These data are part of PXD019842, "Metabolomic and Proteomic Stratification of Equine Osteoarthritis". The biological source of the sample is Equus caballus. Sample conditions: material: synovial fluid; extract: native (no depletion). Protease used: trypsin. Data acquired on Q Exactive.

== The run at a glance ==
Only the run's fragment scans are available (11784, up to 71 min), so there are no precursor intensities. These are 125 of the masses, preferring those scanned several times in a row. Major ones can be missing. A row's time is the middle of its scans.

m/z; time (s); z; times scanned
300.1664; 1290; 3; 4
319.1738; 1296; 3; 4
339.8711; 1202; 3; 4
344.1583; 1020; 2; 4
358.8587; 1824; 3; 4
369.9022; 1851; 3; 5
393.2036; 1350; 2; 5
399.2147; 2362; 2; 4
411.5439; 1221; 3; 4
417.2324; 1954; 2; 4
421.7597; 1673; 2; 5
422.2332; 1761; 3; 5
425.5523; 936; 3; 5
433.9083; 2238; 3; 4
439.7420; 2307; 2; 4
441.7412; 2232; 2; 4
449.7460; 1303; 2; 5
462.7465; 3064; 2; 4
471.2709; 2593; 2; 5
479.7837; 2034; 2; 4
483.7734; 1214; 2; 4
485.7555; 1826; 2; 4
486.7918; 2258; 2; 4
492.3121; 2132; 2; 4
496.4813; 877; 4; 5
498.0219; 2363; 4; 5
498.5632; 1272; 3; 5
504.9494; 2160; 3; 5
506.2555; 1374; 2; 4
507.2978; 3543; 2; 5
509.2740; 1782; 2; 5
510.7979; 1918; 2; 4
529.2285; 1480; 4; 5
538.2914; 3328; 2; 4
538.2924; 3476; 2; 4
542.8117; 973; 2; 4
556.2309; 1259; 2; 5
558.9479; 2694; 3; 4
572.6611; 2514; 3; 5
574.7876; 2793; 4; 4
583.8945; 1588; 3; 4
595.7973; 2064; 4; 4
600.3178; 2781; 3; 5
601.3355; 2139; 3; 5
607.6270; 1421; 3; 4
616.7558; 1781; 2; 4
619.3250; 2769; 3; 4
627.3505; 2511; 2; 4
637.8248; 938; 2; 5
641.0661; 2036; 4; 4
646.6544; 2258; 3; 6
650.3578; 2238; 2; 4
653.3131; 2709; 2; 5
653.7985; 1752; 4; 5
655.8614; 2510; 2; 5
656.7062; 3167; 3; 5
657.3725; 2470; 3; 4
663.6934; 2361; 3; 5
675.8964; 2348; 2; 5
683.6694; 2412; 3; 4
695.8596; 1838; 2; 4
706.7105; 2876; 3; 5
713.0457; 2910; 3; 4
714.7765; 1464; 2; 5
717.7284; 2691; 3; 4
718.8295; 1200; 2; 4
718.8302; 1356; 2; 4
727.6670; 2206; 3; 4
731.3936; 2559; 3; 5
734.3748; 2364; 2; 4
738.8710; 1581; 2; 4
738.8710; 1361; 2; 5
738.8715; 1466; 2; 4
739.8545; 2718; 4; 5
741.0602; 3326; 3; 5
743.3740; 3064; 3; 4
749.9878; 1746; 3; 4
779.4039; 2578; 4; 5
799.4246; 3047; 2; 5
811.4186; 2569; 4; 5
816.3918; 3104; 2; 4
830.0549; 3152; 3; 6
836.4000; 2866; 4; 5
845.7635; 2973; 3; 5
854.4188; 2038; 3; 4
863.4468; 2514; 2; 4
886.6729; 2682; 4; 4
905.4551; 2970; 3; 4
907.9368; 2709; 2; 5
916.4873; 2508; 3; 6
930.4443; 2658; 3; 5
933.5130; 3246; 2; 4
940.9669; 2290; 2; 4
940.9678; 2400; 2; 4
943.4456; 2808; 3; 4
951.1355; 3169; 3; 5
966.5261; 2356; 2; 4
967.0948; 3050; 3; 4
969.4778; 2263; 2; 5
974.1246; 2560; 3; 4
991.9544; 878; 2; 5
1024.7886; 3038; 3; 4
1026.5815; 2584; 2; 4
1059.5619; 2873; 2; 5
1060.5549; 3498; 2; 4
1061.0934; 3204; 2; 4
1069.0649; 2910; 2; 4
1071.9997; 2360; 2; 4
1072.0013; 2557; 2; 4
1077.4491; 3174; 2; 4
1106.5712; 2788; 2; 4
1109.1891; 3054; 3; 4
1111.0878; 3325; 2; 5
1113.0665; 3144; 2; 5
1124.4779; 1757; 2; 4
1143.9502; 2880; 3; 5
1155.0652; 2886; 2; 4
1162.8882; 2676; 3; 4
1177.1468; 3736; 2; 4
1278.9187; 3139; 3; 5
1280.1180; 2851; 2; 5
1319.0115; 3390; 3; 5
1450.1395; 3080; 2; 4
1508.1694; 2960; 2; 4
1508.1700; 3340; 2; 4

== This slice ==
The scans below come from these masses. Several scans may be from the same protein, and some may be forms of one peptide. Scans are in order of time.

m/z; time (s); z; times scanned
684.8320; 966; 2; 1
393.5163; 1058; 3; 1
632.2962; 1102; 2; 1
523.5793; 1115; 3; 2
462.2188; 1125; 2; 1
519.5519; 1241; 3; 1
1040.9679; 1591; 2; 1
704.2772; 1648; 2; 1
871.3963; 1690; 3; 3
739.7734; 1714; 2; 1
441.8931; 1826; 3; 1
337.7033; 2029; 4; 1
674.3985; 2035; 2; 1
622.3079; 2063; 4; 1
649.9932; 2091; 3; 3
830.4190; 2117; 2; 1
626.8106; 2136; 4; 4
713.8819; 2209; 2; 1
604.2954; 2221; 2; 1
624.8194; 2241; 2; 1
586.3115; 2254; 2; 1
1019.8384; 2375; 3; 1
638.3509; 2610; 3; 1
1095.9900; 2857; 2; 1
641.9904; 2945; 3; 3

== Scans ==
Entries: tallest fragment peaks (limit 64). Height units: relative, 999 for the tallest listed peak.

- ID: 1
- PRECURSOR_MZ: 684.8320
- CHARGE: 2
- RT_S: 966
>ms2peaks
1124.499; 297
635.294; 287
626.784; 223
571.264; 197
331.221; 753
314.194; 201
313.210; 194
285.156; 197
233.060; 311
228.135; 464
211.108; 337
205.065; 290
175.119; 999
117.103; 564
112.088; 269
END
Best match: VQGSGETTYDRR (very likely, 90%)
Protein: Apolipoprotein B (APOB, A0A3Q2HRX3)
Peak annotations: {"y(1)": 175.119, "y(2)": 331.221, "y(10) 2+": 571.264, "y(11) 2+": 635.294, "b(2)": 228.135, "b(3)": 285.156, "y(2)-H2O": 313.210, "y(2)-NH3": 314.194, "y(10)-NH3": 1124.499, "y(11)-NH3 2+": 626.784, "b(2)-NH3": 211.108, "Imm-R-NH3": 112.088}

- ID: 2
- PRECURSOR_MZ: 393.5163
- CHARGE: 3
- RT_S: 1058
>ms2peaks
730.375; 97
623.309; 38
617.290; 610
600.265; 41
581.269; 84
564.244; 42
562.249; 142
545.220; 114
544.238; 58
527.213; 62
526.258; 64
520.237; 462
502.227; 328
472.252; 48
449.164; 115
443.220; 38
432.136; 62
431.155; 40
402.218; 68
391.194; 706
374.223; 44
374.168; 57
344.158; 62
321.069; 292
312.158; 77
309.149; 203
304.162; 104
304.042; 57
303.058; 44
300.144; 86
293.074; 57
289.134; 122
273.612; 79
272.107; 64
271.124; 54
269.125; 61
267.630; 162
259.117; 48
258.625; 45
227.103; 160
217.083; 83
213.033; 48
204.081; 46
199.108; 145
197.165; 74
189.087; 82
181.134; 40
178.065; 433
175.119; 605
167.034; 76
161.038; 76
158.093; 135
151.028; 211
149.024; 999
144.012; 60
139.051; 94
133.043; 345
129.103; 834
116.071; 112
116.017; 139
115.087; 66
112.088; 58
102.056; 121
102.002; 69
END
Best match: C[Carbamidomethyl]C[Carbamidomethyl]KLPESER (near certain, 99%)
Protein: Albumin (ALB, P35747)
Peak annotations: {"y(1)": 175.119, "y(2)": 304.162, "y(3)": 391.194, "y(4)": 520.237, "y(5)": 617.290, "y(5) 2+": 309.149, "y(6)": 730.375, "b(2)": 321.069, "b(3)": 449.164, "b(4)": 562.249, "y(1)-NH3": 158.093, "y(3)-NH3": 374.168, "y(4)-H2O": 502.227, "y(5)-NH3": 600.265, "y(5)-H2O 2+": 300.144, "b(2)-H2O": 303.058, "b(3)-H2O": 431.155, "b(3)-NH3": 432.136, "b(4)-H2O": 544.238, "b(4)-NH3": 545.220, "a(1)": 133.043, "a(2)": 293.074, "int. ES-CO": 189.087, "int. PE-CO": 199.108, "int. ES": 217.083, "int. PE": 227.103, "int. C[Carbamidomethyl]K": 289.134, "int. C[Carbamidomethyl]KL": 402.218, "Imm-E": 102.056, "Imm-R-NH3": 112.088}

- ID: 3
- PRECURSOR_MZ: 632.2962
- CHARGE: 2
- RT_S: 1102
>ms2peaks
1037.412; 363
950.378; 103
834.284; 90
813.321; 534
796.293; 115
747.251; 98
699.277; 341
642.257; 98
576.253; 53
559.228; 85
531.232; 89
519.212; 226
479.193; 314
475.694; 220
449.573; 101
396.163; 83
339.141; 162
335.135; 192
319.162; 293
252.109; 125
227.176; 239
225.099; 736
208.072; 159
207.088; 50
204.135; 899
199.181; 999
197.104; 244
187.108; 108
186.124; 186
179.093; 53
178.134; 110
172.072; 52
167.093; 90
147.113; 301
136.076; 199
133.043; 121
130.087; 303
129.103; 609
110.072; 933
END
Best match: LISHNGYC[Carbamidomethyl]DGK (near certain, 99%)
Protein: Retinol-binding protein 4 (RBP4, Q28369)
Peak annotations: {"y(1)": 147.113, "y(2)": 204.135, "y(3)": 319.162, "y(4)": 479.193, "y(5)": 642.257, "y(6)": 699.277, "y(7)": 813.321, "y(8)": 950.378, "y(8) 2+": 475.694, "y(9)": 1037.412, "y(9) 2+": 519.212, "b(2)": 227.176, "y(1)-H2O": 129.103, "y(1)-NH3": 130.087, "y(2)-H2O": 186.124, "y(2)-NH3": 187.108, "y(7)-NH3": 796.293, "a(2)": 199.181, "int. NG": 172.072, "int. SH-CO": 197.104, "int. SH-H2O": 207.088, "int. SH": 225.099, "int. HN": 252.109, "int. NGY": 335.135, "int. SHN": 339.141, "int. SHNG": 396.163, "Imm-H": 110.072, "Imm-C(cam)": 133.043, "Imm-Y": 136.076}

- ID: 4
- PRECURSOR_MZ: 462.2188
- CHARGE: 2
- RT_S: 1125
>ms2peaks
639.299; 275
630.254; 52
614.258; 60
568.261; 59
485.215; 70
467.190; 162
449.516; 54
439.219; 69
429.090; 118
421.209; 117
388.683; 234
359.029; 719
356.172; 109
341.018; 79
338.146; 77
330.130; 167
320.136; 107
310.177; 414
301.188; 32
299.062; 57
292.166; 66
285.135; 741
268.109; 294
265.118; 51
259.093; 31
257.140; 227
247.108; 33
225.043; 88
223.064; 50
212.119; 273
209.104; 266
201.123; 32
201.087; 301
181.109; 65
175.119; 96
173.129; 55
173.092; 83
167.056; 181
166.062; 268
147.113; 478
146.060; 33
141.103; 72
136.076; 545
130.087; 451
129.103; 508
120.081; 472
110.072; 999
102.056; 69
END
Best match: FHAEEYK (near certain, 99%)
Protein: Albumin (ALB, P35747)
Peak annotations: {"y(1)": 147.113, "y(2)": 310.177, "y(3)": 439.219, "y(4)": 568.261, "y(5)": 639.299, "y(6) 2+": 388.683, "b(2)": 285.135, "b(3)": 356.172, "b(4)": 485.215, "b(5)": 614.258, "y(1)-H2O": 129.103, "y(1)-NH3": 130.087, "y(2)-H2O": 292.166, "y(3)-H2O": 421.209, "a(2)": 257.140, "int. AE-CO": 173.092, "int. HA-CO": 181.109, "int. AE": 201.087, "int. HA": 209.104, "int. EE": 259.093, "int. HAE-H2O": 320.136, "int. AEE": 330.130, "int. HAE": 338.146, "int. HAEE": 467.190, "Imm-E": 102.056, "Imm-H": 110.072, "Imm-F": 120.081, "Imm-Y": 136.076}

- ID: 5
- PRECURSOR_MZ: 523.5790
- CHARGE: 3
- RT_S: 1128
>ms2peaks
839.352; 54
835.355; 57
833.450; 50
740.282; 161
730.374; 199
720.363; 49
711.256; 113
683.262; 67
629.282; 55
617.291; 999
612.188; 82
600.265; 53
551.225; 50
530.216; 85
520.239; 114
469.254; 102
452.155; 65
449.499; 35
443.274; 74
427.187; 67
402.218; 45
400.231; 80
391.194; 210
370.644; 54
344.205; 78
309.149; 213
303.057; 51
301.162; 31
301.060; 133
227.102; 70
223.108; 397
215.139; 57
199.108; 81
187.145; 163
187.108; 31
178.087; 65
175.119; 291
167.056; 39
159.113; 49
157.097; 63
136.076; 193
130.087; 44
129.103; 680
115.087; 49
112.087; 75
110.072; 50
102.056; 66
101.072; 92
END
Compared with scan 2, the neutral mass is about 390.19 Da heavier. The peaks in common include that scan's y(1), y(3), y(4), y(5), y(5) 2+ and y(6). Shifted by that mass: that scan's b(2) to 711.256 (b(6) here), b(3) to 839.352 (b(7) here).
Best match: VGSRC[Trioxidation]C[Carbamidomethyl]KLPESER (very likely, 90%)
Protein: Albumin (ALB, P35747)
Peak annotations: {"y(1)": 175.119, "y(3)": 391.194, "y(4)": 520.239, "y(5)": 617.291, "y(5) 2+": 309.149, "y(6)": 730.374, "b(2)": 157.097, "b(4)": 400.231, "b(5)": 551.225, "b(6)": 711.256, "b(7)": 839.352, "y(5)-NH3": 600.265, "a(2)": 129.103, "a(6)": 683.262, "int. PE-CO": 199.108, "int. PE": 227.102, "int. GSR": 301.162, "int. C[Carbamidomethyl]KL": 402.218, "int. GSRC[Trioxidation]": 452.155, "Imm-E": 102.056, "Imm-R-NH3": 112.087}

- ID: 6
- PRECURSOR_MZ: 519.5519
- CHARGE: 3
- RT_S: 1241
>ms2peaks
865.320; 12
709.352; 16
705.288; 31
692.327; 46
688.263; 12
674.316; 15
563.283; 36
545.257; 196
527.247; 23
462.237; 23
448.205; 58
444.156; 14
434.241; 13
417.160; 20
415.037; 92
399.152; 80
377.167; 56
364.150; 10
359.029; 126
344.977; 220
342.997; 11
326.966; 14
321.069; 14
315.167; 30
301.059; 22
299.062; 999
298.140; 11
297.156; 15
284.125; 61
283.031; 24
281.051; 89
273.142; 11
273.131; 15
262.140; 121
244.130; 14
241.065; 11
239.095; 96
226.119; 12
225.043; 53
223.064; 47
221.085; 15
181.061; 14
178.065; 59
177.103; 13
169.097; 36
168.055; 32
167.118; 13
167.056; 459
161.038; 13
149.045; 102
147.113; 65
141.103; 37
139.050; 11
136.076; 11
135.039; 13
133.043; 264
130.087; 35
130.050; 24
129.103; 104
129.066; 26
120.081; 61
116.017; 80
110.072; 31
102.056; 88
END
Best match: KADFTEC[Carbamidomethyl]C[Carbamidomethyl]PADDK (near certain, 99%)
Protein: Albumin (ALB, P35747)
Peak annotations: {"y(1)": 147.113, "y(2)": 262.140, "y(3)": 377.167, "y(4)": 448.205, "y(5)": 545.257, "y(5) 2+": 273.131, "y(6)": 705.288, "y(7)": 865.320, "b(3)": 315.167, "b(4)": 462.237, "b(5)": 563.283, "b(6)": 692.327, "y(1)-H2O": 129.103, "y(1)-NH3": 130.087, "y(2)-H2O": 244.130, "y(5)-H2O": 527.247, "y(6)-NH3": 688.263, "b(3)-H2O": 297.156, "b(3)-NH3": 298.140, "b(5)-H2O 2+": 273.142, "b(6)-H2O": 674.316, "a(4)": 434.241, "int. PAD": 284.125, "int. DFT": 364.150, "int. PADD": 399.152, "int. C[Carbamidomethyl]PAD": 444.156, "Imm-E": 102.056, "Imm-F": 120.081, "Imm-C(cam)": 133.043}

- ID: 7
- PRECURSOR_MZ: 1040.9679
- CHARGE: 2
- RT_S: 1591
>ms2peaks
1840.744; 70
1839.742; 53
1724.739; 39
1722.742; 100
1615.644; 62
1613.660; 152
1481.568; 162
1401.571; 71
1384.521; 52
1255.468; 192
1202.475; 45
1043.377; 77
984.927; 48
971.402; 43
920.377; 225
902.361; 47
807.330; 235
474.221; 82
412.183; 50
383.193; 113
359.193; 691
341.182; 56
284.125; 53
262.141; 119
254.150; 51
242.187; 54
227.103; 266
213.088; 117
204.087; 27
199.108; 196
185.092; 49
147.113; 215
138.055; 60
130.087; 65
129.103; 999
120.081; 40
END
Best match: LKPEPDAQC[Carbamidomethyl]AAFQEDPDK, carrying a sodium ion in place of a proton (+21.982 Da) at an undetermined site (very likely, 90%)
Protein: Albumin (ALB, P35747)
Peak annotations: {"y(1)": 147.113, "y(2)": 262.141, "y(3)": 359.193, "y(4)": 474.221, "y(8)": 971.402, "y(10)": 1202.475, "y(12)": 1401.571, "y(14)": 1613.660, "y(14) 2+": 807.330, "y(16)": 1839.742, "y(16) 2+": 920.377, "b(2)": 242.187, "b(15)": 1722.742, "y(1)-H2O": 129.103, "y(1)-NH3": 130.087, "y(3)-H2O": 341.182, "int. PD-CO": 185.092, "int. PE-CO": 199.108, "int. PD": 213.088, "int. PE": 227.103, "int. PDA": 284.125, "int. PDAQ": 412.183, "Imm-F": 120.081, "y(16) isotope": 1840.744}

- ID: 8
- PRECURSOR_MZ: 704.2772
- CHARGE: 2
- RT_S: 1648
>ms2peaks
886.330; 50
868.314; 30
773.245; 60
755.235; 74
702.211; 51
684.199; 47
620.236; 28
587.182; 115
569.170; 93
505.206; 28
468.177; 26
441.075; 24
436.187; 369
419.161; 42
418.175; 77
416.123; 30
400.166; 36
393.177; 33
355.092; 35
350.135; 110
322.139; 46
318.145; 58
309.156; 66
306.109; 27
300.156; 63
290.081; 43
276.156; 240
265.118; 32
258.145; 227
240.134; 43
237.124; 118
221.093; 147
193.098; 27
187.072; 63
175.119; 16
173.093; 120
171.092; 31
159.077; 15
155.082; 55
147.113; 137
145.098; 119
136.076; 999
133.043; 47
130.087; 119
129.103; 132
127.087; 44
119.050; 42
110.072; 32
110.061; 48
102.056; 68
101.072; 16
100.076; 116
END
Best match: ATYGELADC[Trioxidation]C[Carbamidomethyl]EK (very likely, 90%)
Protein: Albumin (ALB, P35747)
Peak annotations: {"y(1)": 147.113, "y(2)": 276.156, "y(3)": 436.187, "y(4)": 587.182, "y(5)": 702.211, "y(6)": 773.245, "y(7)": 886.330, "b(2)": 173.093, "b(4)": 393.177, "y(1)-H2O": 129.103, "y(1)-NH3": 130.087, "y(2)-H2O": 258.145, "y(3)-H2O": 418.175, "y(3)-NH3": 419.161, "y(4)-H2O": 569.170, "y(5)-H2O": 684.199, "y(6)-H2O": 755.235, "y(7)-H2O": 868.314, "b(2)-H2O": 155.082, "b(3)-H2O": 318.145, "a(2)": 145.098, "int. GE-CO": 159.077, "int. GE": 187.072, "int. YG-CO": 193.098, "int. YG": 221.093, "int. TY-CO": 237.124, "int. TY": 265.118, "int. C[Carbamidomethyl]E": 290.081, "int. GEL": 300.156, "int. TYG": 322.139, "int. YGE": 350.135, "int. C[Trioxidation]C[Carbamidomethyl]E": 441.075, "Imm-E": 102.056, "Imm-C(cam)": 133.043, "Imm-Y": 136.076}

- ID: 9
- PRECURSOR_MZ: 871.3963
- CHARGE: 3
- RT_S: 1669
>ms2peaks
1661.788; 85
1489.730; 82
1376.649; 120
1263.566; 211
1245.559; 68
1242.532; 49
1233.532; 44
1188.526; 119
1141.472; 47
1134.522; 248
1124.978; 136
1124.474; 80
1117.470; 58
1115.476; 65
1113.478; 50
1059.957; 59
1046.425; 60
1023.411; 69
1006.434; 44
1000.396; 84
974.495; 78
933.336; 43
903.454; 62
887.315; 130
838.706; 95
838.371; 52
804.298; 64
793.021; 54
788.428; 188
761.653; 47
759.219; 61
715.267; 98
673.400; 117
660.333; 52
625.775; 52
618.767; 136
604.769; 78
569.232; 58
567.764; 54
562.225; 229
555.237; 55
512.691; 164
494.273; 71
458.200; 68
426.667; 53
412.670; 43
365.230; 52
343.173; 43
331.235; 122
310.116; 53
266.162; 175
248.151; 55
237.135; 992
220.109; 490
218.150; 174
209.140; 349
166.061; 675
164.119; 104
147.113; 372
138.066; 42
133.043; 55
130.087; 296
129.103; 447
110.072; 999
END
Best match: VHKEC[Carbamidomethyl]C[Carbamidomethyl]HGDLLEC[Carbamidomethyl]ADDRADLAK (near certain, 99%)
Protein: Albumin (ALB, P35747)
Peak annotations: {"y(1)": 147.113, "y(2)": 218.150, "y(3)": 331.235, "y(6)": 673.400, "y(7)": 788.428, "y(8)": 903.454, "y(9)": 974.495, "y(10)": 1134.522, "y(10) 2+": 567.764, "y(11)": 1263.566, "y(12)": 1376.649, "y(13)": 1489.730, "y(15)": 1661.788, "y(18) 2+": 1059.957, "y(19) 2+": 1124.474, "y(20) 2+": 1188.526, "y(21) 3+": 838.371, "b(2)": 237.135, "b(3)": 365.230, "b(4)": 494.273, "b(9) 2+": 562.225, "b(10) 2+": 618.767, "b(19) 2+": 1141.472, "b(21) 2+": 1233.532, "y(1)-H2O": 129.103, "y(1)-NH3": 130.087, "y(11)-H2O": 1245.559, "y(19)-H2O 2+": 1115.476, "a(2)": 209.140, "int. HK": 266.162, "int. HGD": 310.116, "int. DRA": 343.173, "int. ADDR": 458.200, "int. HKEC[Carbamidomethyl]": 555.237, "Imm-H": 110.072, "Imm-C(cam)": 133.043, "y(21) 3+ isotope": 838.706, "y(19) 2+ isotope": 1124.978}

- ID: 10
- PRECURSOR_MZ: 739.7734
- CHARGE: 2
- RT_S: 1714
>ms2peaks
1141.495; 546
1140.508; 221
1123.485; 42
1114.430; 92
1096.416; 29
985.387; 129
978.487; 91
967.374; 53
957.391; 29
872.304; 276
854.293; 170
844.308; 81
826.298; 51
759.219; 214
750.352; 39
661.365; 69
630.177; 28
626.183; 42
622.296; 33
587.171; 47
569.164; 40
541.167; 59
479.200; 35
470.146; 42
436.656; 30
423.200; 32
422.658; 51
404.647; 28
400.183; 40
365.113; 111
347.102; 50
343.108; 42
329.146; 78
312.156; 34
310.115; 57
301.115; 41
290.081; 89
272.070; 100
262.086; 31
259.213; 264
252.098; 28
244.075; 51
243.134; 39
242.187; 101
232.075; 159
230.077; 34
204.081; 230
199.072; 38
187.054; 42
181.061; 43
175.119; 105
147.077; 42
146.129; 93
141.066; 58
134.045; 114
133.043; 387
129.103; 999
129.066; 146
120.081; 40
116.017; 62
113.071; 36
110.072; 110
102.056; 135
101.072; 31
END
Best match: EC[Carbamidomethyl]C[Carbamidomethyl]HGDLLEC[Carbamidomethyl]AD (near certain, 99%)
Protein: Albumin (ALB, P35747)
Peak annotations: {"y(1)": 134.045, "y(3)": 365.113, "b(2)": 290.081, "b(4)": 587.171, "b(6)": 759.219, "b(7)": 872.304, "b(7) 2+": 436.656, "b(8)": 985.387, "b(9)": 1114.430, "y(3)-H2O": 347.102, "b(2)-H2O": 272.070, "b(4)-H2O": 569.164, "b(5)-H2O": 626.183, "b(7)-H2O": 854.293, "b(8)-H2O": 967.374, "b(9)-H2O": 1096.416, "a(1)": 102.056, "a(2)": 262.086, "a(7)": 844.308, "a(8)": 957.391, "int. HGD": 310.115, "int. HGDL": 423.200, "int. C[Carbamidomethyl]HGD": 470.146, "Imm-H": 110.072, "Imm-C(cam)": 133.043}

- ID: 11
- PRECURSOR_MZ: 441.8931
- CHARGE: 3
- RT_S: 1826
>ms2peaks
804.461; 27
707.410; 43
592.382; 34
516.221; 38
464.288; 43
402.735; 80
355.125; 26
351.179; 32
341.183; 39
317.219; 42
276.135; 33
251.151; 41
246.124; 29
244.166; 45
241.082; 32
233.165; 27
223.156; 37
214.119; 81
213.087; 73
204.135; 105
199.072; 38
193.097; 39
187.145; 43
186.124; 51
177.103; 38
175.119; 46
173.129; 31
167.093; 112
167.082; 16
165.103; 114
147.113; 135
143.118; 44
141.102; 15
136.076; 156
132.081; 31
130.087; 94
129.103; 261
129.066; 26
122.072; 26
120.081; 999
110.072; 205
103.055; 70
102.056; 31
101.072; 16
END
Best match: FQEDPDKFLGK (near certain, 99%)
Protein: Albumin (ALB, P35747)
Peak annotations: {"y(1)": 147.113, "y(2)": 204.135, "y(3)": 317.219, "y(4)": 464.288, "y(5)": 592.382, "y(6)": 707.410, "y(7)": 804.461, "y(7) 2+": 402.735, "b(2)": 276.135, "y(1)-H2O": 129.103, "y(1)-NH3": 130.087, "y(2)-H2O": 186.124, "int. DP": 213.087, "int. PDK": 341.183, "Imm-Q": 101.072, "Imm-E": 102.056, "Imm-F": 120.081}

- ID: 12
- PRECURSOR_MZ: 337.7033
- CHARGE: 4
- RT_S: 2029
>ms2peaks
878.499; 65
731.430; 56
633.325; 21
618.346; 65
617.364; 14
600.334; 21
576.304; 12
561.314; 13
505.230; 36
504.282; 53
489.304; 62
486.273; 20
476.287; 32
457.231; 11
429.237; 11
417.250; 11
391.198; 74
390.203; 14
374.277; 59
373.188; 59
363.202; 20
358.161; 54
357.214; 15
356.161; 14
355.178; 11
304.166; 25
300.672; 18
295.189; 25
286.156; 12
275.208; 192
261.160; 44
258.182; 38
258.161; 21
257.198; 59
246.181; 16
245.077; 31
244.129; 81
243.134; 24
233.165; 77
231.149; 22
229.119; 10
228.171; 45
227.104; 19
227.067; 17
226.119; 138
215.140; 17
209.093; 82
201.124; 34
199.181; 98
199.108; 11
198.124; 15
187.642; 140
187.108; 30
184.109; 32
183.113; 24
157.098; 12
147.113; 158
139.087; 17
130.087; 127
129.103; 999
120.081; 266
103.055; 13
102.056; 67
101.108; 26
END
Best match: LLDKFLEDVKK (near certain, 99%)
Protein: Alpha-1-antiproteinase 2 (P38029)
Peak annotations: {"y(1)": 147.113, "y(2)": 275.208, "y(3)": 374.277, "y(3) 2+": 187.642, "y(4)": 489.304, "y(5)": 618.346, "y(6)": 731.430, "y(7)": 878.499, "y(9) 2+": 561.314, "b(5)": 617.364, "y(1)-H2O": 129.103, "y(1)-NH3": 130.087, "y(2)-H2O": 257.198, "y(2)-NH3": 258.182, "b(5)-NH3": 600.334, "b(5)-NH3 2+": 300.672, "b(6)-NH3 2+": 357.214, "a(2)": 199.181, "int. LED": 358.161, "int. FLE": 390.203, "int. DKF": 391.198, "int. LEDV": 457.231, "int. LDKF": 504.282, "int. FLED": 505.230, "Imm-K": 101.108, "Imm-E": 102.056, "Imm-F": 120.081}

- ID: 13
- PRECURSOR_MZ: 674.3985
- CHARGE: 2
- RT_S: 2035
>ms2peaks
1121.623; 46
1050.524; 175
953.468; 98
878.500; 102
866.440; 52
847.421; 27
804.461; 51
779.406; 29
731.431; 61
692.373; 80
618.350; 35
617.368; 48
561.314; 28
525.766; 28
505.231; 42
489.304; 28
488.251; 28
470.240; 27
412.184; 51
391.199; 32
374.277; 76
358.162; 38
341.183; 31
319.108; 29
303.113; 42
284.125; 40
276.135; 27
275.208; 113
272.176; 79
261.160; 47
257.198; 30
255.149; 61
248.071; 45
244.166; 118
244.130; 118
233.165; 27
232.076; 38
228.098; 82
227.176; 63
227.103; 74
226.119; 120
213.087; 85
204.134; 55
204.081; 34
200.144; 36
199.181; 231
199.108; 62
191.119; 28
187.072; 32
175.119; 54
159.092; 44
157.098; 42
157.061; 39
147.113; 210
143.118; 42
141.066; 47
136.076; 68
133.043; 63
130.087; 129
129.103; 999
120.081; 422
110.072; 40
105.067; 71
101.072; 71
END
Same neutral mass as scan 12, in a different charge state and at about the same time. Shared peaks include scan 12's y(1), y(2), y(3), y(4), y(5), y(6), y(7) and y(9) 2+.
Best match: LLDKFLEDVKK (near certain, 99%)
Protein: Alpha-1-antiproteinase 2 (P38029)
Peak annotations: {"y(1)": 147.113, "y(2)": 275.208, "y(3)": 374.277, "y(4)": 489.304, "y(5)": 618.350, "y(6)": 731.431, "y(7)": 878.500, "y(9)": 1121.623, "y(9) 2+": 561.314, "b(2)": 227.176, "b(5)": 617.368, "y(1)-H2O": 129.103, "y(1)-NH3": 130.087, "y(2)-H2O": 257.198, "a(2)": 199.181, "int. LED": 358.162, "int. DKF": 391.199, "int. FLED": 505.231, "Imm-F": 120.081}
Likely interfering peptide: WLPSSSPVTGYR (2+, m/z 675.35): y(1) 175.119, y(6) 692.373, y(7) 779.406, y(8) 866.440, y(9) 953.468, y(10) 1050.524

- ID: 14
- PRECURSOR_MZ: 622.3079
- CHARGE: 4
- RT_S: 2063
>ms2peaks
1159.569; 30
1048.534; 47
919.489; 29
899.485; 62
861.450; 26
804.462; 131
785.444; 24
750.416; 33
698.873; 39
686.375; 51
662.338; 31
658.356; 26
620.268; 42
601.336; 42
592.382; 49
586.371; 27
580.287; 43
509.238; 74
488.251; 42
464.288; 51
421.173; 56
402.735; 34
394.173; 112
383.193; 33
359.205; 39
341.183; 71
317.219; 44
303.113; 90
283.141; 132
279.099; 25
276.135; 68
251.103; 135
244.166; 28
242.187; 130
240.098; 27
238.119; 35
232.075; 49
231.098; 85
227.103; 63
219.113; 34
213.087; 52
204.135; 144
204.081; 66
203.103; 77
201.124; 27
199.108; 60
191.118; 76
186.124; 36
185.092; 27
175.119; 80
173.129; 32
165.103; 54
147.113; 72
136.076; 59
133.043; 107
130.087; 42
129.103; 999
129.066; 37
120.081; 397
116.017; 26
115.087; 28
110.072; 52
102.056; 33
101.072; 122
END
Against scan 11, this peptide measures about 1162.55 Da heavier. Recurring here: that scan's y(1), y(2), y(3), y(4), y(5), y(7) and y(7) 2+.
Best match: LKPEPD[Dehydrated]AQC[Carbamidomethyl]AAFQEDPDKFLGK (likely, 65%); or LKPE[Dehydrated]PDAQC[Carbamidomethyl]AAFQEDPDKFLGK (long shot, 20%)
The doubt is over which residue is modified.
Protein: Albumin (ALB, P35747)
Peak annotations for the first candidate: {"y(1)": 147.113, "y(2)": 204.135, "y(3)": 317.219, "y(4)": 464.288, "y(5)": 592.382, "y(7)": 804.462, "y(7) 2+": 402.735, "y(8)": 919.489, "y(9)": 1048.534, "b(2)": 242.187, "b(8)": 861.450, "y(1)-H2O": 129.103, "y(1)-NH3": 130.087, "y(2)-H2O": 186.124, "y(10)-NH3": 1159.569, "y(10)-NH3 2+": 580.287, "int. C[Carbamidomethyl]AA": 303.113, "int. PDK": 341.183, "int. PD[Dehydrated]AQ": 394.173, "int. PEPD[Dehydrated]": 421.173, "int. PDKF": 488.251, "int. PDKFL": 601.336, "int. PEPD[Dehydrated]AQ": 620.268, "int. PDKFLG": 658.356, "Imm-Q": 101.072, "Imm-E": 102.056, "Imm-F": 120.081, "Imm-C(cam)": 133.043}

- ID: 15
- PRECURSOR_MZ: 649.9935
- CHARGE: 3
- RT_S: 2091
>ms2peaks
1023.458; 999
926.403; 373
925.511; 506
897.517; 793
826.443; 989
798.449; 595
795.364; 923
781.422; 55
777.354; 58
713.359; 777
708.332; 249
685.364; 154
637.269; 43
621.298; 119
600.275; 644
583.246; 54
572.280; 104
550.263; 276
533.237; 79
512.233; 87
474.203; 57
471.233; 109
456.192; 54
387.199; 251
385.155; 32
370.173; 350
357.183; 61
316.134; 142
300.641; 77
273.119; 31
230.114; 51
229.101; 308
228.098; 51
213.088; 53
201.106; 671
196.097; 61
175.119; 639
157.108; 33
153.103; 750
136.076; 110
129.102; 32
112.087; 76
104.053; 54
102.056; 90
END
Best match: RGEQELLVPMSSAYPDR (near certain, 99%)
Protein: Alpha-1-B glycoprotein (A1BG, F6VJR6)
Peak annotations: {"y(1)": 175.119, "y(3)": 387.199, "y(4)": 550.263, "y(5)": 621.298, "y(6)": 708.332, "y(7)": 795.364, "y(8)": 926.403, "y(9)": 1023.458, "y(9) 2+": 512.233, "b(4)": 471.233, "b(5)": 600.275, "b(5) 2+": 300.641, "b(6)": 713.359, "b(6) 2+": 357.183, "b(7)": 826.443, "b(8)": 925.511, "y(1)-H2O": 157.108, "y(2)-NH3": 273.119, "y(3)-NH3": 370.173, "y(4)-NH3": 533.237, "y(7)-H2O": 777.354, "b(5)-NH3": 583.246, "a(5)": 572.280, "a(6)": 685.364, "a(7)": 798.449, "a(8)": 897.517, "int. PM-CO": 201.106, "int. PD": 213.088, "int. PM": 229.101, "int. PMS": 316.134, "int. PMSSA": 474.203, "int. PMSSAY": 637.269, "Imm-E": 102.056, "Imm-M": 104.053, "Imm-R-NH3": 112.087, "Imm-Y": 136.076}

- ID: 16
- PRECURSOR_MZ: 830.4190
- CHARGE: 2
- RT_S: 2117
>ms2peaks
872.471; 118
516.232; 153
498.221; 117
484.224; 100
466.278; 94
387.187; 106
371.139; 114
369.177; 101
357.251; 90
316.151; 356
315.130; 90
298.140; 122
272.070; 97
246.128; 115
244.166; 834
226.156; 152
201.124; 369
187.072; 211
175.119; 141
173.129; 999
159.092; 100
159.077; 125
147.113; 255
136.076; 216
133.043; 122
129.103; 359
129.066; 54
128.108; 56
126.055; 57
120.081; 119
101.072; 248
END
Best match: TVDAQC[Carbamidomethyl]IDGTIEIPK (near certain, 99%)
Protein: Beta-2-glycoprotein 1 (APOH, F6Z041)
Peak annotations: {"y(1)": 147.113, "y(2)": 244.166, "y(3)": 357.251, "y(8)": 872.471, "b(2)": 201.124, "b(3)": 316.151, "b(4)": 387.187, "y(1)-H2O": 129.103, "y(2)-H2O": 226.156, "b(3)-H2O": 298.140, "b(4)-H2O": 369.177, "b(5)-NH3": 498.221, "a(2)": 173.129, "int. GT": 159.077, "int. DA": 187.072, "int. DAQ": 315.130, "Imm-Q": 101.072, "Imm-C(cam)": 133.043}

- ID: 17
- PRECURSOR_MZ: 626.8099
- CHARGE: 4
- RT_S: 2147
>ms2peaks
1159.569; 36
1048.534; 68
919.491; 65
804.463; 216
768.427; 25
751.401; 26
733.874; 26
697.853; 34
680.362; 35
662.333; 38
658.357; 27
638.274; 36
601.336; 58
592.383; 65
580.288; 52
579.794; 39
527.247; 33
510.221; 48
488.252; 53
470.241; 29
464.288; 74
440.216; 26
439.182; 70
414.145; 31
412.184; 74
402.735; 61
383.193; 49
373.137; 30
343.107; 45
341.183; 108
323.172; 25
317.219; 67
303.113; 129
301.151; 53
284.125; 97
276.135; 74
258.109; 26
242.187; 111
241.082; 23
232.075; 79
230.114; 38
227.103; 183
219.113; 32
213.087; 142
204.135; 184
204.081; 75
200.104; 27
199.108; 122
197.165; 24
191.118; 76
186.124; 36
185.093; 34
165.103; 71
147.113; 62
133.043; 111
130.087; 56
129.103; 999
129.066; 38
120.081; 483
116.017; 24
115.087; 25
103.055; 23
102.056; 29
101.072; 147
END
Relative to scan 11, the neutral mass is about 1180.55 Da heavier. The peaks in common include that scan's y(1), y(2), y(3), y(4), y(5), y(7) and y(7) 2+.
Best match: LKPEPDAQC[Carbamidomethyl]AAFQEDPDKFLGK (near certain, 99%)
Protein: Albumin (ALB, P35747)
Peak annotations: {"y(1)": 147.113, "y(2)": 204.135, "y(3)": 317.219, "y(4)": 464.288, "y(5)": 592.383, "y(7)": 804.463, "y(7) 2+": 402.735, "y(8)": 919.491, "y(9)": 1048.534, "y(11) 2+": 662.333, "y(12) 2+": 697.853, "b(2)": 242.187, "b(6)": 680.362, "b(7)": 751.401, "y(1)-H2O": 129.103, "y(1)-NH3": 130.087, "y(2)-H2O": 186.124, "y(10)-NH3": 1159.569, "y(10)-H2O 2+": 579.794, "y(10)-NH3 2+": 580.288, "int. PDA": 284.125, "int. C[Carbamidomethyl]AA": 303.113, "int. PDK": 341.183, "int. QED": 373.137, "int. PDAQ": 412.184, "int. PEPD": 439.182, "int. PDKF": 488.252, "int. PEPDA": 510.221, "int. PDKFL": 601.336, "int. PDKFLG": 658.357, "Imm-Q": 101.072, "Imm-E": 102.056, "Imm-F": 120.081, "Imm-C(cam)": 133.043}

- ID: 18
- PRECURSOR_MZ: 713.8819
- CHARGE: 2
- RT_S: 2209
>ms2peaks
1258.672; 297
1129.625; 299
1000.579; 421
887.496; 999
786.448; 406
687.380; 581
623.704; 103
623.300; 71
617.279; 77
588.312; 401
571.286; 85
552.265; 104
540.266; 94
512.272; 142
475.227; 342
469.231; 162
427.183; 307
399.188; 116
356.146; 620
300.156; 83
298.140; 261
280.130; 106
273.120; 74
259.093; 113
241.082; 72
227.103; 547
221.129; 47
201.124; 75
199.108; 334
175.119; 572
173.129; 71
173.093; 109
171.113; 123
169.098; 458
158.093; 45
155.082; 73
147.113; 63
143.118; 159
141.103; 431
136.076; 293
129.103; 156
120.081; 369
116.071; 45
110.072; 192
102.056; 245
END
Best match: APEELTVVLGQDR (near certain, 99%)
Protein: Coagulation factor XII (F12, F7DGR1)
Peak annotations: {"y(1)": 175.119, "y(4)": 475.227, "y(5)": 588.312, "y(6)": 687.380, "y(7)": 786.448, "y(8)": 887.496, "y(9)": 1000.579, "y(10)": 1129.625, "y(11)": 1258.672, "b(2)": 169.098, "b(3)": 298.140, "b(4)": 427.183, "b(5)": 540.266, "y(1)-NH3": 158.093, "y(2)-NH3": 273.120, "y(5)-NH3": 571.286, "b(3)-H2O": 280.130, "b(6)-H2O": 623.300, "a(2)": 141.103, "a(4)": 399.188, "a(5)": 512.272, "int. LG-CO": 143.118, "int. LG": 171.113, "int. TV-CO": 173.129, "int. PE-CO": 199.108, "int. TV": 201.124, "int. PE": 227.103, "int. EE-H2O": 241.082, "int. EE": 259.093, "int. PEE": 356.146, "int. PEEL": 469.231, "Imm-E": 102.056}

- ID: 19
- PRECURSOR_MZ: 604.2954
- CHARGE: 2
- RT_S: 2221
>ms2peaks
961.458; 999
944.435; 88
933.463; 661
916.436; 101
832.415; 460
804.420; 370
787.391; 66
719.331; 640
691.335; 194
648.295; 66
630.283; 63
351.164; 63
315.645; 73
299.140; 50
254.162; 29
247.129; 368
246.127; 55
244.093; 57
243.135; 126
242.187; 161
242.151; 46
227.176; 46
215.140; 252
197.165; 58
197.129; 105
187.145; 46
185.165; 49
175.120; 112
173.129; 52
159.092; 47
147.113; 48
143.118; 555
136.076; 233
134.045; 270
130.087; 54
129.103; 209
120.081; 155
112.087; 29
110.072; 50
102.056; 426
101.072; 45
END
Best match: RPC[Carbamidomethyl]FSALELD (near certain, 99%)
Protein: Albumin (ALB, P35747)
Peak annotations: {"y(1)": 134.045, "y(2)": 247.129, "b(2)": 254.162, "b(5)": 648.295, "b(6)": 719.331, "b(7)": 832.415, "b(8)": 961.458, "b(5)-H2O": 630.283, "b(5)-H2O 2+": 315.645, "b(6)-H2O 2+": 351.164, "b(8)-NH3": 944.435, "a(6)": 691.335, "a(7)": 804.420, "a(8)": 933.463, "int. LE-CO": 215.140, "int. LE": 243.135, "Imm-E": 102.056, "Imm-R-NH3": 112.087, "Imm-F": 120.081}

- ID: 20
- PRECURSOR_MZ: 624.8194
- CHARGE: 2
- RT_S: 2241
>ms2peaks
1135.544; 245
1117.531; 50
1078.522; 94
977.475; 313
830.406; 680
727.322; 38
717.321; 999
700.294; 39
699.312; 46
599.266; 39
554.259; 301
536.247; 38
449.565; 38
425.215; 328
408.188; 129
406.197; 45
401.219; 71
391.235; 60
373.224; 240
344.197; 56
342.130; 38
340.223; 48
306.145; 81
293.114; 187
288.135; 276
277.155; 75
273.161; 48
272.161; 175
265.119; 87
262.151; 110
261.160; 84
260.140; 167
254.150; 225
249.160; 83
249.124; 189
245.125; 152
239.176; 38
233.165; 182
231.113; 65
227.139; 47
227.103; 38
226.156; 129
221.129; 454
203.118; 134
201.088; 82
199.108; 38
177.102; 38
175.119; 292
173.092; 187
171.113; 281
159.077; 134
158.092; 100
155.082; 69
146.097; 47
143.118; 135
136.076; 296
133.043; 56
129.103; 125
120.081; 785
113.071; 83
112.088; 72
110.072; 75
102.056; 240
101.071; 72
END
Best match: LGTFLYEYSR (near certain, 99%)
Protein: Albumin (ALB, P35747)
Peak annotations: {"y(1)": 175.119, "y(2)": 262.151, "y(3)": 425.215, "y(4)": 554.259, "y(5)": 717.321, "y(6)": 830.406, "y(7)": 977.475, "y(8)": 1078.522, "y(9)": 1135.544, "b(2)": 171.113, "b(3)": 272.161, "y(1)-NH3": 158.092, "y(2)-NH3": 245.125, "y(3)-NH3": 408.188, "y(4)-H2O": 536.247, "y(5)-H2O": 699.312, "y(5)-NH3": 700.294, "y(9)-H2O": 1117.531, "b(3)-H2O": 254.150, "b(4)-H2O": 401.219, "a(2)": 143.118, "int. GT": 159.077, "int. TF-CO": 221.129, "int. TF-H2O": 231.113, "int. FL-CO": 233.165, "int. TF": 249.124, "int. LY-CO": 249.160, "int. FL": 261.160, "int. YE-CO": 265.119, "int. LY": 277.155, "int. GTF-H2O": 288.135, "int. YE": 293.114, "int. GTF": 306.145, "int. LYE": 406.197, "Imm-E": 102.056, "Imm-R-NH3": 112.088, "Imm-F": 120.081, "Imm-Y": 136.076}

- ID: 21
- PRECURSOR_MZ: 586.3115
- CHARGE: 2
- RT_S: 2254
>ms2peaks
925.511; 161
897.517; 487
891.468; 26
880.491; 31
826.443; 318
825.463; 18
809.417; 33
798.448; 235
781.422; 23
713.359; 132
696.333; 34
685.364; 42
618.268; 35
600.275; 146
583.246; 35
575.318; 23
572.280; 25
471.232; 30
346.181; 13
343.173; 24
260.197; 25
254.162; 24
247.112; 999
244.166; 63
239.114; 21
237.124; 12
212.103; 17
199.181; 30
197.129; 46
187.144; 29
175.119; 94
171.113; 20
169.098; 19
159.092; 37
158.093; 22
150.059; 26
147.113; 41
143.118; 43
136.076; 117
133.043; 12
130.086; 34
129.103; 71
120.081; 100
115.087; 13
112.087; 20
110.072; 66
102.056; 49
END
Compared with scan 15, the neutral mass is about 776.35 Da lighter. The peaks in common include scan 15's b(4), b(5), b(6), b(7) and b(8). Shifted by that mass: that scan's y(8) to 150.059 (y(1) here), y(9) to 247.112 (y(2) here).
Best match: RGEQELLVPM (near certain, 99%)
Protein: Alpha-1-B glycoprotein (A1BG, F6VJR6)
Peak annotations: {"y(1)": 150.059, "y(2)": 247.112, "y(3)": 346.181, "b(3)": 343.173, "b(4)": 471.232, "b(5)": 600.275, "b(6)": 713.359, "b(7)": 826.443, "b(8)": 925.511, "b(5)-NH3": 583.246, "b(6)-NH3": 696.333, "b(7)-NH3": 809.417, "a(5)": 572.280, "a(6)": 685.364, "a(7)": 798.448, "a(8)": 897.517, "int. VP": 197.129, "Imm-E": 102.056, "Imm-R-NH3": 112.087}

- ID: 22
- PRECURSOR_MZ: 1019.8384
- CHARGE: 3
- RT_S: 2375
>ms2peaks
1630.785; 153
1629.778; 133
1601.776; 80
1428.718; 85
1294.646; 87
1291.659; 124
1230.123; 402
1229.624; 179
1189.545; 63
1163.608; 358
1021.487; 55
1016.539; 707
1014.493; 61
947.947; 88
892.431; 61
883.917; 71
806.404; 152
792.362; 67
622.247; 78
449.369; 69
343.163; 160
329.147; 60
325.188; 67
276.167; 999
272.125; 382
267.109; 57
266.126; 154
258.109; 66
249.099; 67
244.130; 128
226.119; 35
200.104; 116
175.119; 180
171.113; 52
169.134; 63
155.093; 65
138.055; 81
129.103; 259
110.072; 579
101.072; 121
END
Best match: DGVAQEPVQVGSPTIEHQFPLGAVTSDTR plus a sodium ion in place of a proton (+21.982 Da), site not determined (toss-up, 40%)
Protein: Alpha-1-B glycoprotein (A1BG, F6VJR6), if the peptide is right
Peak annotations: {"y(1)": 175.119, "y(2)": 276.167, "y(8)": 806.404, "y(10)": 1016.539, "y(11)": 1163.608, "y(12)": 1291.659, "y(13)": 1428.718, "b(3)": 272.125, "b(4)": 343.163, "b(6)": 622.247, "b(12)": 1189.545, "b(16)": 1629.778, "b(17) 2+": 883.917, "b(18) 2+": 947.947, "b(19) 2+": 1021.487, "a(3)": 244.130, "a(16)": 1601.776, "int. VA": 171.113, "int. AQ": 200.104, "int. EH-H2O": 249.099, "int. HQ": 266.126, "int. EH": 267.109, "int. PVQ": 325.188, "Imm-Q": 101.072, "Imm-H": 110.072, "b(16) isotope": 1630.785}

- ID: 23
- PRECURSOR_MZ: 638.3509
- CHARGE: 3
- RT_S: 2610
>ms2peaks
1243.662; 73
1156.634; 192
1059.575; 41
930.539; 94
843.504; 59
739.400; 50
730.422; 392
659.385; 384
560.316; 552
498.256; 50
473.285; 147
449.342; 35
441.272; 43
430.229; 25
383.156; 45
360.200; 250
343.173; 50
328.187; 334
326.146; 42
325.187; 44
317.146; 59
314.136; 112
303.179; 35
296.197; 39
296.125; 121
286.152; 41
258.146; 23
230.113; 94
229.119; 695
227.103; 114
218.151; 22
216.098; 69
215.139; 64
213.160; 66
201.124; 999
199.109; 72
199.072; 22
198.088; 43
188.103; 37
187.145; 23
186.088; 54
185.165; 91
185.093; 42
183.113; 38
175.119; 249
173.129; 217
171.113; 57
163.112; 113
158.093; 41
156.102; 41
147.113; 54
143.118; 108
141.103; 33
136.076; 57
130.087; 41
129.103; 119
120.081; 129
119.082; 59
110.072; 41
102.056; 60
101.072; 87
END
Best match: DIVLTQSPESLAVSLGQR (near certain, 99%)
Protein: Ig-like domain-containing protein (A0A9L0R052)
Peak annotations: {"y(1)": 175.119, "y(2)": 303.179, "y(3)": 360.200, "y(4)": 473.285, "y(5)": 560.316, "y(6)": 659.385, "y(7)": 730.422, "y(8)": 843.504, "y(9)": 930.539, "y(10)": 1059.575, "y(11)": 1156.634, "y(12)": 1243.662, "b(2)": 229.119, "b(3)": 328.187, "b(4)": 441.272, "y(1)-NH3": 158.093, "y(2)-NH3": 286.152, "y(3)-NH3": 343.173, "b(7)-H2O": 739.400, "a(2)": 201.124, "int. AV-CO": 143.118, "int. AV": 171.113, "int. SP": 185.093, "int. IV-CO": 185.165, "int. GQ": 186.088, "int. LT-CO": 187.145, "int. QS-CO": 188.103, "int. QS-H2O": 198.088, "int. PE-CO": 199.109, "int. IV": 213.160, "int. LT": 215.139, "int. QS": 216.098, "int. PE": 227.103, "int. TQ": 230.113, "int. AVS": 258.146, "int. SPE-H2O": 296.125, "int. SPE": 314.136, "int. TQS": 317.146, "int. LTQS": 430.229, "int. PESLA": 498.256, "Imm-Q": 101.072, "Imm-E": 102.056}

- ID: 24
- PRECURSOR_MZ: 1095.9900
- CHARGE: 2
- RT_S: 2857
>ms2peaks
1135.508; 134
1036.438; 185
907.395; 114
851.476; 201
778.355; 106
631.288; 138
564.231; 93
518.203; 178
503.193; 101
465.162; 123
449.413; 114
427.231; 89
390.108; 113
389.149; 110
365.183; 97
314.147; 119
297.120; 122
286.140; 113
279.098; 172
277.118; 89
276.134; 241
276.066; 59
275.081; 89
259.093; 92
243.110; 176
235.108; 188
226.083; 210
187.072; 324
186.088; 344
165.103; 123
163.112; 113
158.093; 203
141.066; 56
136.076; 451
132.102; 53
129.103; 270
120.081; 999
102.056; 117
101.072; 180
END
Best match: KNC[Carbamidomethyl]DLFEEVGEYDFQNAL (very likely, 90%)
Protein: Albumin (ALB, P35747)
Peak annotations: {"y(1)": 132.102, "b(4)": 518.203, "b(5)": 631.288, "b(6)": 778.355, "b(7)": 907.395, "b(8)": 1036.438, "b(9)": 1135.508, "y(4)-H2O": 427.231, "int. EVG": 286.140, "int. QNA": 314.147, "int. C[Carbamidomethyl]DL": 389.149, "int. NC[Carbamidomethyl]D": 390.108, "int. GEYD": 465.162, "int. NC[Carbamidomethyl]DL": 503.193, "Imm-Q": 101.072, "Imm-E": 102.056, "Imm-F": 120.081, "Imm-Y": 136.076}

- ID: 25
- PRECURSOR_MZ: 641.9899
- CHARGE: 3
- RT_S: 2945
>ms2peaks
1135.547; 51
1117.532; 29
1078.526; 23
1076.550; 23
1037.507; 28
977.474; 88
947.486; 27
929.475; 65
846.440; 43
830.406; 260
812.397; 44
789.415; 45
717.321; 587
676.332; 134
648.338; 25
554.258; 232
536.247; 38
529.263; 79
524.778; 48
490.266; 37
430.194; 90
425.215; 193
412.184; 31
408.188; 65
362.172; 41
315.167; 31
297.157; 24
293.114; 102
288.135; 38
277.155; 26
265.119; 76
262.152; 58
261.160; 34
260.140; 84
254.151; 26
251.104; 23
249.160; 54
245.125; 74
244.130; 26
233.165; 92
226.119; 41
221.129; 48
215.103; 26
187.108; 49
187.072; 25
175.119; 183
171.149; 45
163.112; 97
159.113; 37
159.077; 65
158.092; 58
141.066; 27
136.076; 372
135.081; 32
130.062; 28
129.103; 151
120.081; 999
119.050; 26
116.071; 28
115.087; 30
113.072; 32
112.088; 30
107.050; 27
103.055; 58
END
Relative to scan 20, this peptide measures about 675.32 Da heavier. Shared peaks include scan 20's y(2), y(3), y(4), y(5), y(6), y(7), y(8) and y(9). Shifted by that mass: scan 20's b(2) to 846.440 (b(8) here), b(3) to 947.486 (b(9) here).
Best match: DAKDVFLGTFLYEYSR (near certain, 99%)
Protein: Albumin (ALB, P35747)
Peak annotations: {"y(1)": 175.119, "y(2)": 262.152, "y(3)": 425.215, "y(4)": 554.258, "y(5)": 717.321, "y(6)": 830.406, "y(7)": 977.474, "y(8)": 1078.526, "y(9)": 1135.547, "b(2)": 187.072, "b(3)": 315.167, "b(4)": 430.194, "b(5)": 529.263, "b(6)": 676.332, "b(7)": 789.415, "b(8)": 846.440, "b(9)": 947.486, "y(1)-NH3": 158.092, "y(2)-NH3": 245.125, "y(3)-NH3": 408.188, "y(4)-H2O": 536.247, "y(6)-H2O": 812.397, "y(9)-H2O": 1117.532, "b(3)-H2O": 297.157, "b(4)-H2O": 412.184, "b(9)-H2O": 929.475, "b(10)-H2O": 1076.550, "a(2)": 159.077, "a(6)": 648.338, "int. DV-CO": 187.108, "int. DV": 215.103, "int. FL-CO": 233.165, "int. KD": 244.130, "int. LY-CO": 249.160, "int. YS": 251.104, "int. FL": 261.160, "int. YE-CO": 265.119, "int. LY": 277.155, "int. YE": 293.114, "int. DVF": 362.172, "int. KDVF": 490.266, "Imm-R-NH3": 112.088, "Imm-F": 120.081, "Imm-Y": 136.076}

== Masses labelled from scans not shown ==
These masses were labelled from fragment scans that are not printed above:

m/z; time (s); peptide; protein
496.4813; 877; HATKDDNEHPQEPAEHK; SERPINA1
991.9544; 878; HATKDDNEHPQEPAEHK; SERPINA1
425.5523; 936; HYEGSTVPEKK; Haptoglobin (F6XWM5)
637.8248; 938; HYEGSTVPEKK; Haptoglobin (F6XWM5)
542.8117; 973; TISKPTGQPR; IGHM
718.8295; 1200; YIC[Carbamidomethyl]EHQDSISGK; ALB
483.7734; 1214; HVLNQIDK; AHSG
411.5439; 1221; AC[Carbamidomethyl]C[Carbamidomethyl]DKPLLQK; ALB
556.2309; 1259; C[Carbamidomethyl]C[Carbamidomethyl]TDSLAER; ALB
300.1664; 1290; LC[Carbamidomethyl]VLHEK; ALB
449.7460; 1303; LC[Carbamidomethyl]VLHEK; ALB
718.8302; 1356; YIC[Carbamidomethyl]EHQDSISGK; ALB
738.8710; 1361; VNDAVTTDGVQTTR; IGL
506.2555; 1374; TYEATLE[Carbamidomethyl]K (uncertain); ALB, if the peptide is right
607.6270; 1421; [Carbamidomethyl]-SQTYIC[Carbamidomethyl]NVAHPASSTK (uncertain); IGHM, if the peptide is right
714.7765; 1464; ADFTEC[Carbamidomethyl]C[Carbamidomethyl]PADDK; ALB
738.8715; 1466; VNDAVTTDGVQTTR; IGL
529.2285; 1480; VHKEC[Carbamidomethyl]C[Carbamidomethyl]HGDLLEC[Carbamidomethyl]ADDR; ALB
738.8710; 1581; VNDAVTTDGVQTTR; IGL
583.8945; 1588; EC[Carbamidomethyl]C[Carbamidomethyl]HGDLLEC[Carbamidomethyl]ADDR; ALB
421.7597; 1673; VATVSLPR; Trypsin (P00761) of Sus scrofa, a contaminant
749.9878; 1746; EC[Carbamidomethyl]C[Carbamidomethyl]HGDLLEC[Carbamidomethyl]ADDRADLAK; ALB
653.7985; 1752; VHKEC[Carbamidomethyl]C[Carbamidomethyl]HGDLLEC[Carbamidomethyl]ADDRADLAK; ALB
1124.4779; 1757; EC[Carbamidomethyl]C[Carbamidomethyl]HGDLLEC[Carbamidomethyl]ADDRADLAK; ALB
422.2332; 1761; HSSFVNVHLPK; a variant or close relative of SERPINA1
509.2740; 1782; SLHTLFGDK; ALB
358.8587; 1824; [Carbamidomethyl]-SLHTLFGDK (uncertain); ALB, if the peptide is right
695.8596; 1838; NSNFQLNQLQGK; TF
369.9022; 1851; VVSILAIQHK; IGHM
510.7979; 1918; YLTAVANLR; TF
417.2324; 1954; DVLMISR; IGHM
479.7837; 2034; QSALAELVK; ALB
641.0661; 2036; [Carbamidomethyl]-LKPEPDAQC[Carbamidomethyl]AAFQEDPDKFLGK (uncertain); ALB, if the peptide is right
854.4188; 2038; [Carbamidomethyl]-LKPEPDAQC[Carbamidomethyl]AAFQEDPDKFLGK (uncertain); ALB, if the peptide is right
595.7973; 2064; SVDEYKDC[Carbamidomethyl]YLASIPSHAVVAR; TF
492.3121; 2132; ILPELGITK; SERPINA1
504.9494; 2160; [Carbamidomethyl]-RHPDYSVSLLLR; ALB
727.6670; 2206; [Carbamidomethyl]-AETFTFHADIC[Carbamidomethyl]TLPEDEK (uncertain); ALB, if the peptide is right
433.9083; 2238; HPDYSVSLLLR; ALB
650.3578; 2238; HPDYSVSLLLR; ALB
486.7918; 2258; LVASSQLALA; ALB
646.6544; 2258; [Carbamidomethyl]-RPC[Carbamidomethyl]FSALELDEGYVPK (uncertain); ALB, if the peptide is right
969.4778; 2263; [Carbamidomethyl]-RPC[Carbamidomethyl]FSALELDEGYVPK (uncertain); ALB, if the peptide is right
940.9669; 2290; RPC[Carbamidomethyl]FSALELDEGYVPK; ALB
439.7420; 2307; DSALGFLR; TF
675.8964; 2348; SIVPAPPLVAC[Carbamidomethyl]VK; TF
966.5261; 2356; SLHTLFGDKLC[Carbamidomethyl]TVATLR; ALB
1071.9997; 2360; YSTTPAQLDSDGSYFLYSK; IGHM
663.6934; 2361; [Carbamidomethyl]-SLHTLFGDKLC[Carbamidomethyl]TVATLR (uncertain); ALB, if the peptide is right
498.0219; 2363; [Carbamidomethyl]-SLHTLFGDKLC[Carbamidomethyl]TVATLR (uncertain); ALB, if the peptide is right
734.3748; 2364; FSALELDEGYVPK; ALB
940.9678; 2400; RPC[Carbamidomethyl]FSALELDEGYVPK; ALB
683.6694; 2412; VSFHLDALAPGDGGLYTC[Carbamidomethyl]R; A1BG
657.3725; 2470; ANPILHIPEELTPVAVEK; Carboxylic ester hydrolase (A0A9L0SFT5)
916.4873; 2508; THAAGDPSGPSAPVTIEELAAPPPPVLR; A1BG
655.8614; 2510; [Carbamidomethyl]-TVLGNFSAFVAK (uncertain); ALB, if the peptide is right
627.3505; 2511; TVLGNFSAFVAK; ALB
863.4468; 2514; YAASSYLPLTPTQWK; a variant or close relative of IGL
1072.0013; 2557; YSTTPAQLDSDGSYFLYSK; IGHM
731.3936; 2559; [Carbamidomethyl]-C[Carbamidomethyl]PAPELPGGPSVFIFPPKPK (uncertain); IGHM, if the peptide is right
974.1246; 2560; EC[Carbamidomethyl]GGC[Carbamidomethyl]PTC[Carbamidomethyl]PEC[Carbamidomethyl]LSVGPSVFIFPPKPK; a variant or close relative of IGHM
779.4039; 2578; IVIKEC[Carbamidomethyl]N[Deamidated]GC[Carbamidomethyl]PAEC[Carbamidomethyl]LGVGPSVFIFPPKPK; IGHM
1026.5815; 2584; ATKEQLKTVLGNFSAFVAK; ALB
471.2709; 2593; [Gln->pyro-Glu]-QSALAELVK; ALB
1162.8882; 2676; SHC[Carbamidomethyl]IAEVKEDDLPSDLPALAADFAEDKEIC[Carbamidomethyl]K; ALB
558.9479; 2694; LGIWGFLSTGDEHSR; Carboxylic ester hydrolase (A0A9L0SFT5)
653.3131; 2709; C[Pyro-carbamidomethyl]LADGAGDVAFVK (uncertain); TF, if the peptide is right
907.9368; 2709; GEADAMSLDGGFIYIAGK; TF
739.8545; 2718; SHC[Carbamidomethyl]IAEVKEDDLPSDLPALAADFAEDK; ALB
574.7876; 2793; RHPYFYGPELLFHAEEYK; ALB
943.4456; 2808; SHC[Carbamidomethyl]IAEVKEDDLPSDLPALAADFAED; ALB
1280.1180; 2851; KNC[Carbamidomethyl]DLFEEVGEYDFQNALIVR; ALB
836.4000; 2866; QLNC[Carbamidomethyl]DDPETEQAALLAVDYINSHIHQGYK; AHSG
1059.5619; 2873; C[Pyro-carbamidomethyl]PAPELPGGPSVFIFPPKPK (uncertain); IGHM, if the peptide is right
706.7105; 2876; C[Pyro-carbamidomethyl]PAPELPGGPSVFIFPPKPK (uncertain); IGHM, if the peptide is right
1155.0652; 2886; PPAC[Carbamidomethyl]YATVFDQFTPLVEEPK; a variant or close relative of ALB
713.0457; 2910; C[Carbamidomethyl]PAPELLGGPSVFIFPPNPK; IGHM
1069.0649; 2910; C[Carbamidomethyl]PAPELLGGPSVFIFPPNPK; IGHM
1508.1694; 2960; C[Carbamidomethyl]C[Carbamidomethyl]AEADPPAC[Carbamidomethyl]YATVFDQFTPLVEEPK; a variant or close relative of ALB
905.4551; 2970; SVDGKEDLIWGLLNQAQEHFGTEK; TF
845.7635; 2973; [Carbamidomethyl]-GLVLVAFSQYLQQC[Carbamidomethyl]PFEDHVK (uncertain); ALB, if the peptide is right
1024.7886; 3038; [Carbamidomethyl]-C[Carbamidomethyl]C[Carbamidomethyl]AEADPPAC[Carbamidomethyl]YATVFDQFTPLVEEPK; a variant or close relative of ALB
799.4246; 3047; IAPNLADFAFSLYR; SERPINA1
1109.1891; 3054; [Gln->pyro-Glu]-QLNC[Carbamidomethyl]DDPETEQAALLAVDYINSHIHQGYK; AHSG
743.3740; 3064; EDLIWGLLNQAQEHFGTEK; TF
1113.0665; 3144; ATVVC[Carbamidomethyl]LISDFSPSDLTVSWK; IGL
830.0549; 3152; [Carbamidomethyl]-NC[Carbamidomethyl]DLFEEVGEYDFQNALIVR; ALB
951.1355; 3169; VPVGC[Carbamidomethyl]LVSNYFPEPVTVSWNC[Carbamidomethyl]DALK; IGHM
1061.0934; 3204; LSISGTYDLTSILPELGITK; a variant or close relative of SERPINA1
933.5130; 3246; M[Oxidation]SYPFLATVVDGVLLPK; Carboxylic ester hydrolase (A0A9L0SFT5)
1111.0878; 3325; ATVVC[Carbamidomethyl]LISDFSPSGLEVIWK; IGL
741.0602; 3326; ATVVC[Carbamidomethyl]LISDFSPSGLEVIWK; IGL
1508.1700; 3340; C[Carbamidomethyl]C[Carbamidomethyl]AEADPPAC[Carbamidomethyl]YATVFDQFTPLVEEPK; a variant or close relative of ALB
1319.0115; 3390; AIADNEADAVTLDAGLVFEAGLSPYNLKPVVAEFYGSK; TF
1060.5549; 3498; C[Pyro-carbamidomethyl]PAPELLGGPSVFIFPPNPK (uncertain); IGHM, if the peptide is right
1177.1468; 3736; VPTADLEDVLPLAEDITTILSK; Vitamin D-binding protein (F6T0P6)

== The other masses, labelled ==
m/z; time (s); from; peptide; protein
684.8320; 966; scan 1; VQGSGETTYDRR; APOB
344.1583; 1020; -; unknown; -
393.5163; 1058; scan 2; C[Carbamidomethyl]C[Carbamidomethyl]KLPESER; ALB
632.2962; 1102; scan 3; LISHNGYC[Carbamidomethyl]DGK; RBP4
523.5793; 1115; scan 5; VGSRC[Trioxidation]C[Carbamidomethyl]KLPESER; ALB
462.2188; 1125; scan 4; FHAEEYK; ALB
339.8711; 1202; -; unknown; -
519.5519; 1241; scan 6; KADFTEC[Carbamidomethyl]C[Carbamidomethyl]PADDK; ALB
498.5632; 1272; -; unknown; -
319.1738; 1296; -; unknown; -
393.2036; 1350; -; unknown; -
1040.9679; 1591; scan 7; LKPEPDAQC[Carbamidomethyl]AAFQEDPDK and a sodium ion in place of a proton (+21.982 Da), position not fixed by the fragments; ALB
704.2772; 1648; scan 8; ATYGELADC[Trioxidation]C[Carbamidomethyl]EK; ALB
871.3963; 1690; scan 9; VHKEC[Carbamidomethyl]C[Carbamidomethyl]HGDLLEC[Carbamidomethyl]ADDRADLAK; ALB
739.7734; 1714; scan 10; EC[Carbamidomethyl]C[Carbamidomethyl]HGDLLEC[Carbamidomethyl]AD; ALB
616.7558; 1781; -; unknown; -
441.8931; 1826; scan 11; FQEDPDKFLGK; ALB
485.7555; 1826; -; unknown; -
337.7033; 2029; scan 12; LLDKFLEDVKK; Alpha-1-antiproteinase 2 (P38029)
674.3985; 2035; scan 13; LLDKFLEDVKK; Alpha-1-antiproteinase 2 (P38029)
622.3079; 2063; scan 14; LKPEPD[Dehydrated]AQC[Carbamidomethyl]AAFQEDPDKFLGK (site uncertain); ALB
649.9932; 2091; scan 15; RGEQELLVPMSSAYPDR; A1BG
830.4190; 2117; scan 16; TVDAQC[Carbamidomethyl]IDGTIEIPK; APOH
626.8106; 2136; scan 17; LKPEPDAQC[Carbamidomethyl]AAFQEDPDKFLGK; ALB
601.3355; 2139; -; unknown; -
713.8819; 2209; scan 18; APEELTVVLGQDR; F12
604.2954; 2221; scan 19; RPC[Carbamidomethyl]FSALELD; ALB
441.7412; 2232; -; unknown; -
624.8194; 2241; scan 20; LGTFLYEYSR; ALB
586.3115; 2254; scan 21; RGEQELLVPM; A1BG
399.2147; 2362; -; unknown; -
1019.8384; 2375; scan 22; DGVAQEPVQVGSPTIEHQFPLGAVTSDTR and a sodium ion in place of a proton (+21.982 Da), position not fixed by the fragments (only a guess); A1BG, if the peptide is right
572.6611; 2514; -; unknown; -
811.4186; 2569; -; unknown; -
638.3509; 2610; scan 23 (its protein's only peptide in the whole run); DIVLTQSPESLAVSLGQR; Ig-like domain-containing protein (A0A9L0R052) (rests on one peptide)
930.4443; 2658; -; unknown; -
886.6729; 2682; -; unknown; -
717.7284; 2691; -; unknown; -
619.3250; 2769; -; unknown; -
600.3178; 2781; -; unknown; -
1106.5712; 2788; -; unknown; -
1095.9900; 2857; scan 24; KNC[Carbamidomethyl]DLFEEVGEYDFQNAL; ALB
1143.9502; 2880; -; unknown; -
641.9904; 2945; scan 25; DAKDVFLGTFLYEYSR; ALB
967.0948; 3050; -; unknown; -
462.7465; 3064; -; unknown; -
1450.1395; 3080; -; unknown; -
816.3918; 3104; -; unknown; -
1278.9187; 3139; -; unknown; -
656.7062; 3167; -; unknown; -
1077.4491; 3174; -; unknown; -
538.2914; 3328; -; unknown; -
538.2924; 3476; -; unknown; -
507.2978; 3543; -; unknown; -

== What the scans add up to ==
- Scans 2, 4, 5, 6, 7, 8, 9, 10, 11, 14, 17, 19, 20, 24 and 25: 14 peptides of Albumin (ALB, P35747). These scans cover residues 106-117, 139-160, 179-197, 264-285, 344-359, 413-430, 456-468 and 508-517 of its 607 residues.
- Scans 15 and 21: 2 peptides of Alpha-1-B glycoprotein (A1BG, F6VJR6). These scans cover residues 248-264 of its 506 residues. Scan 22 may belong here too.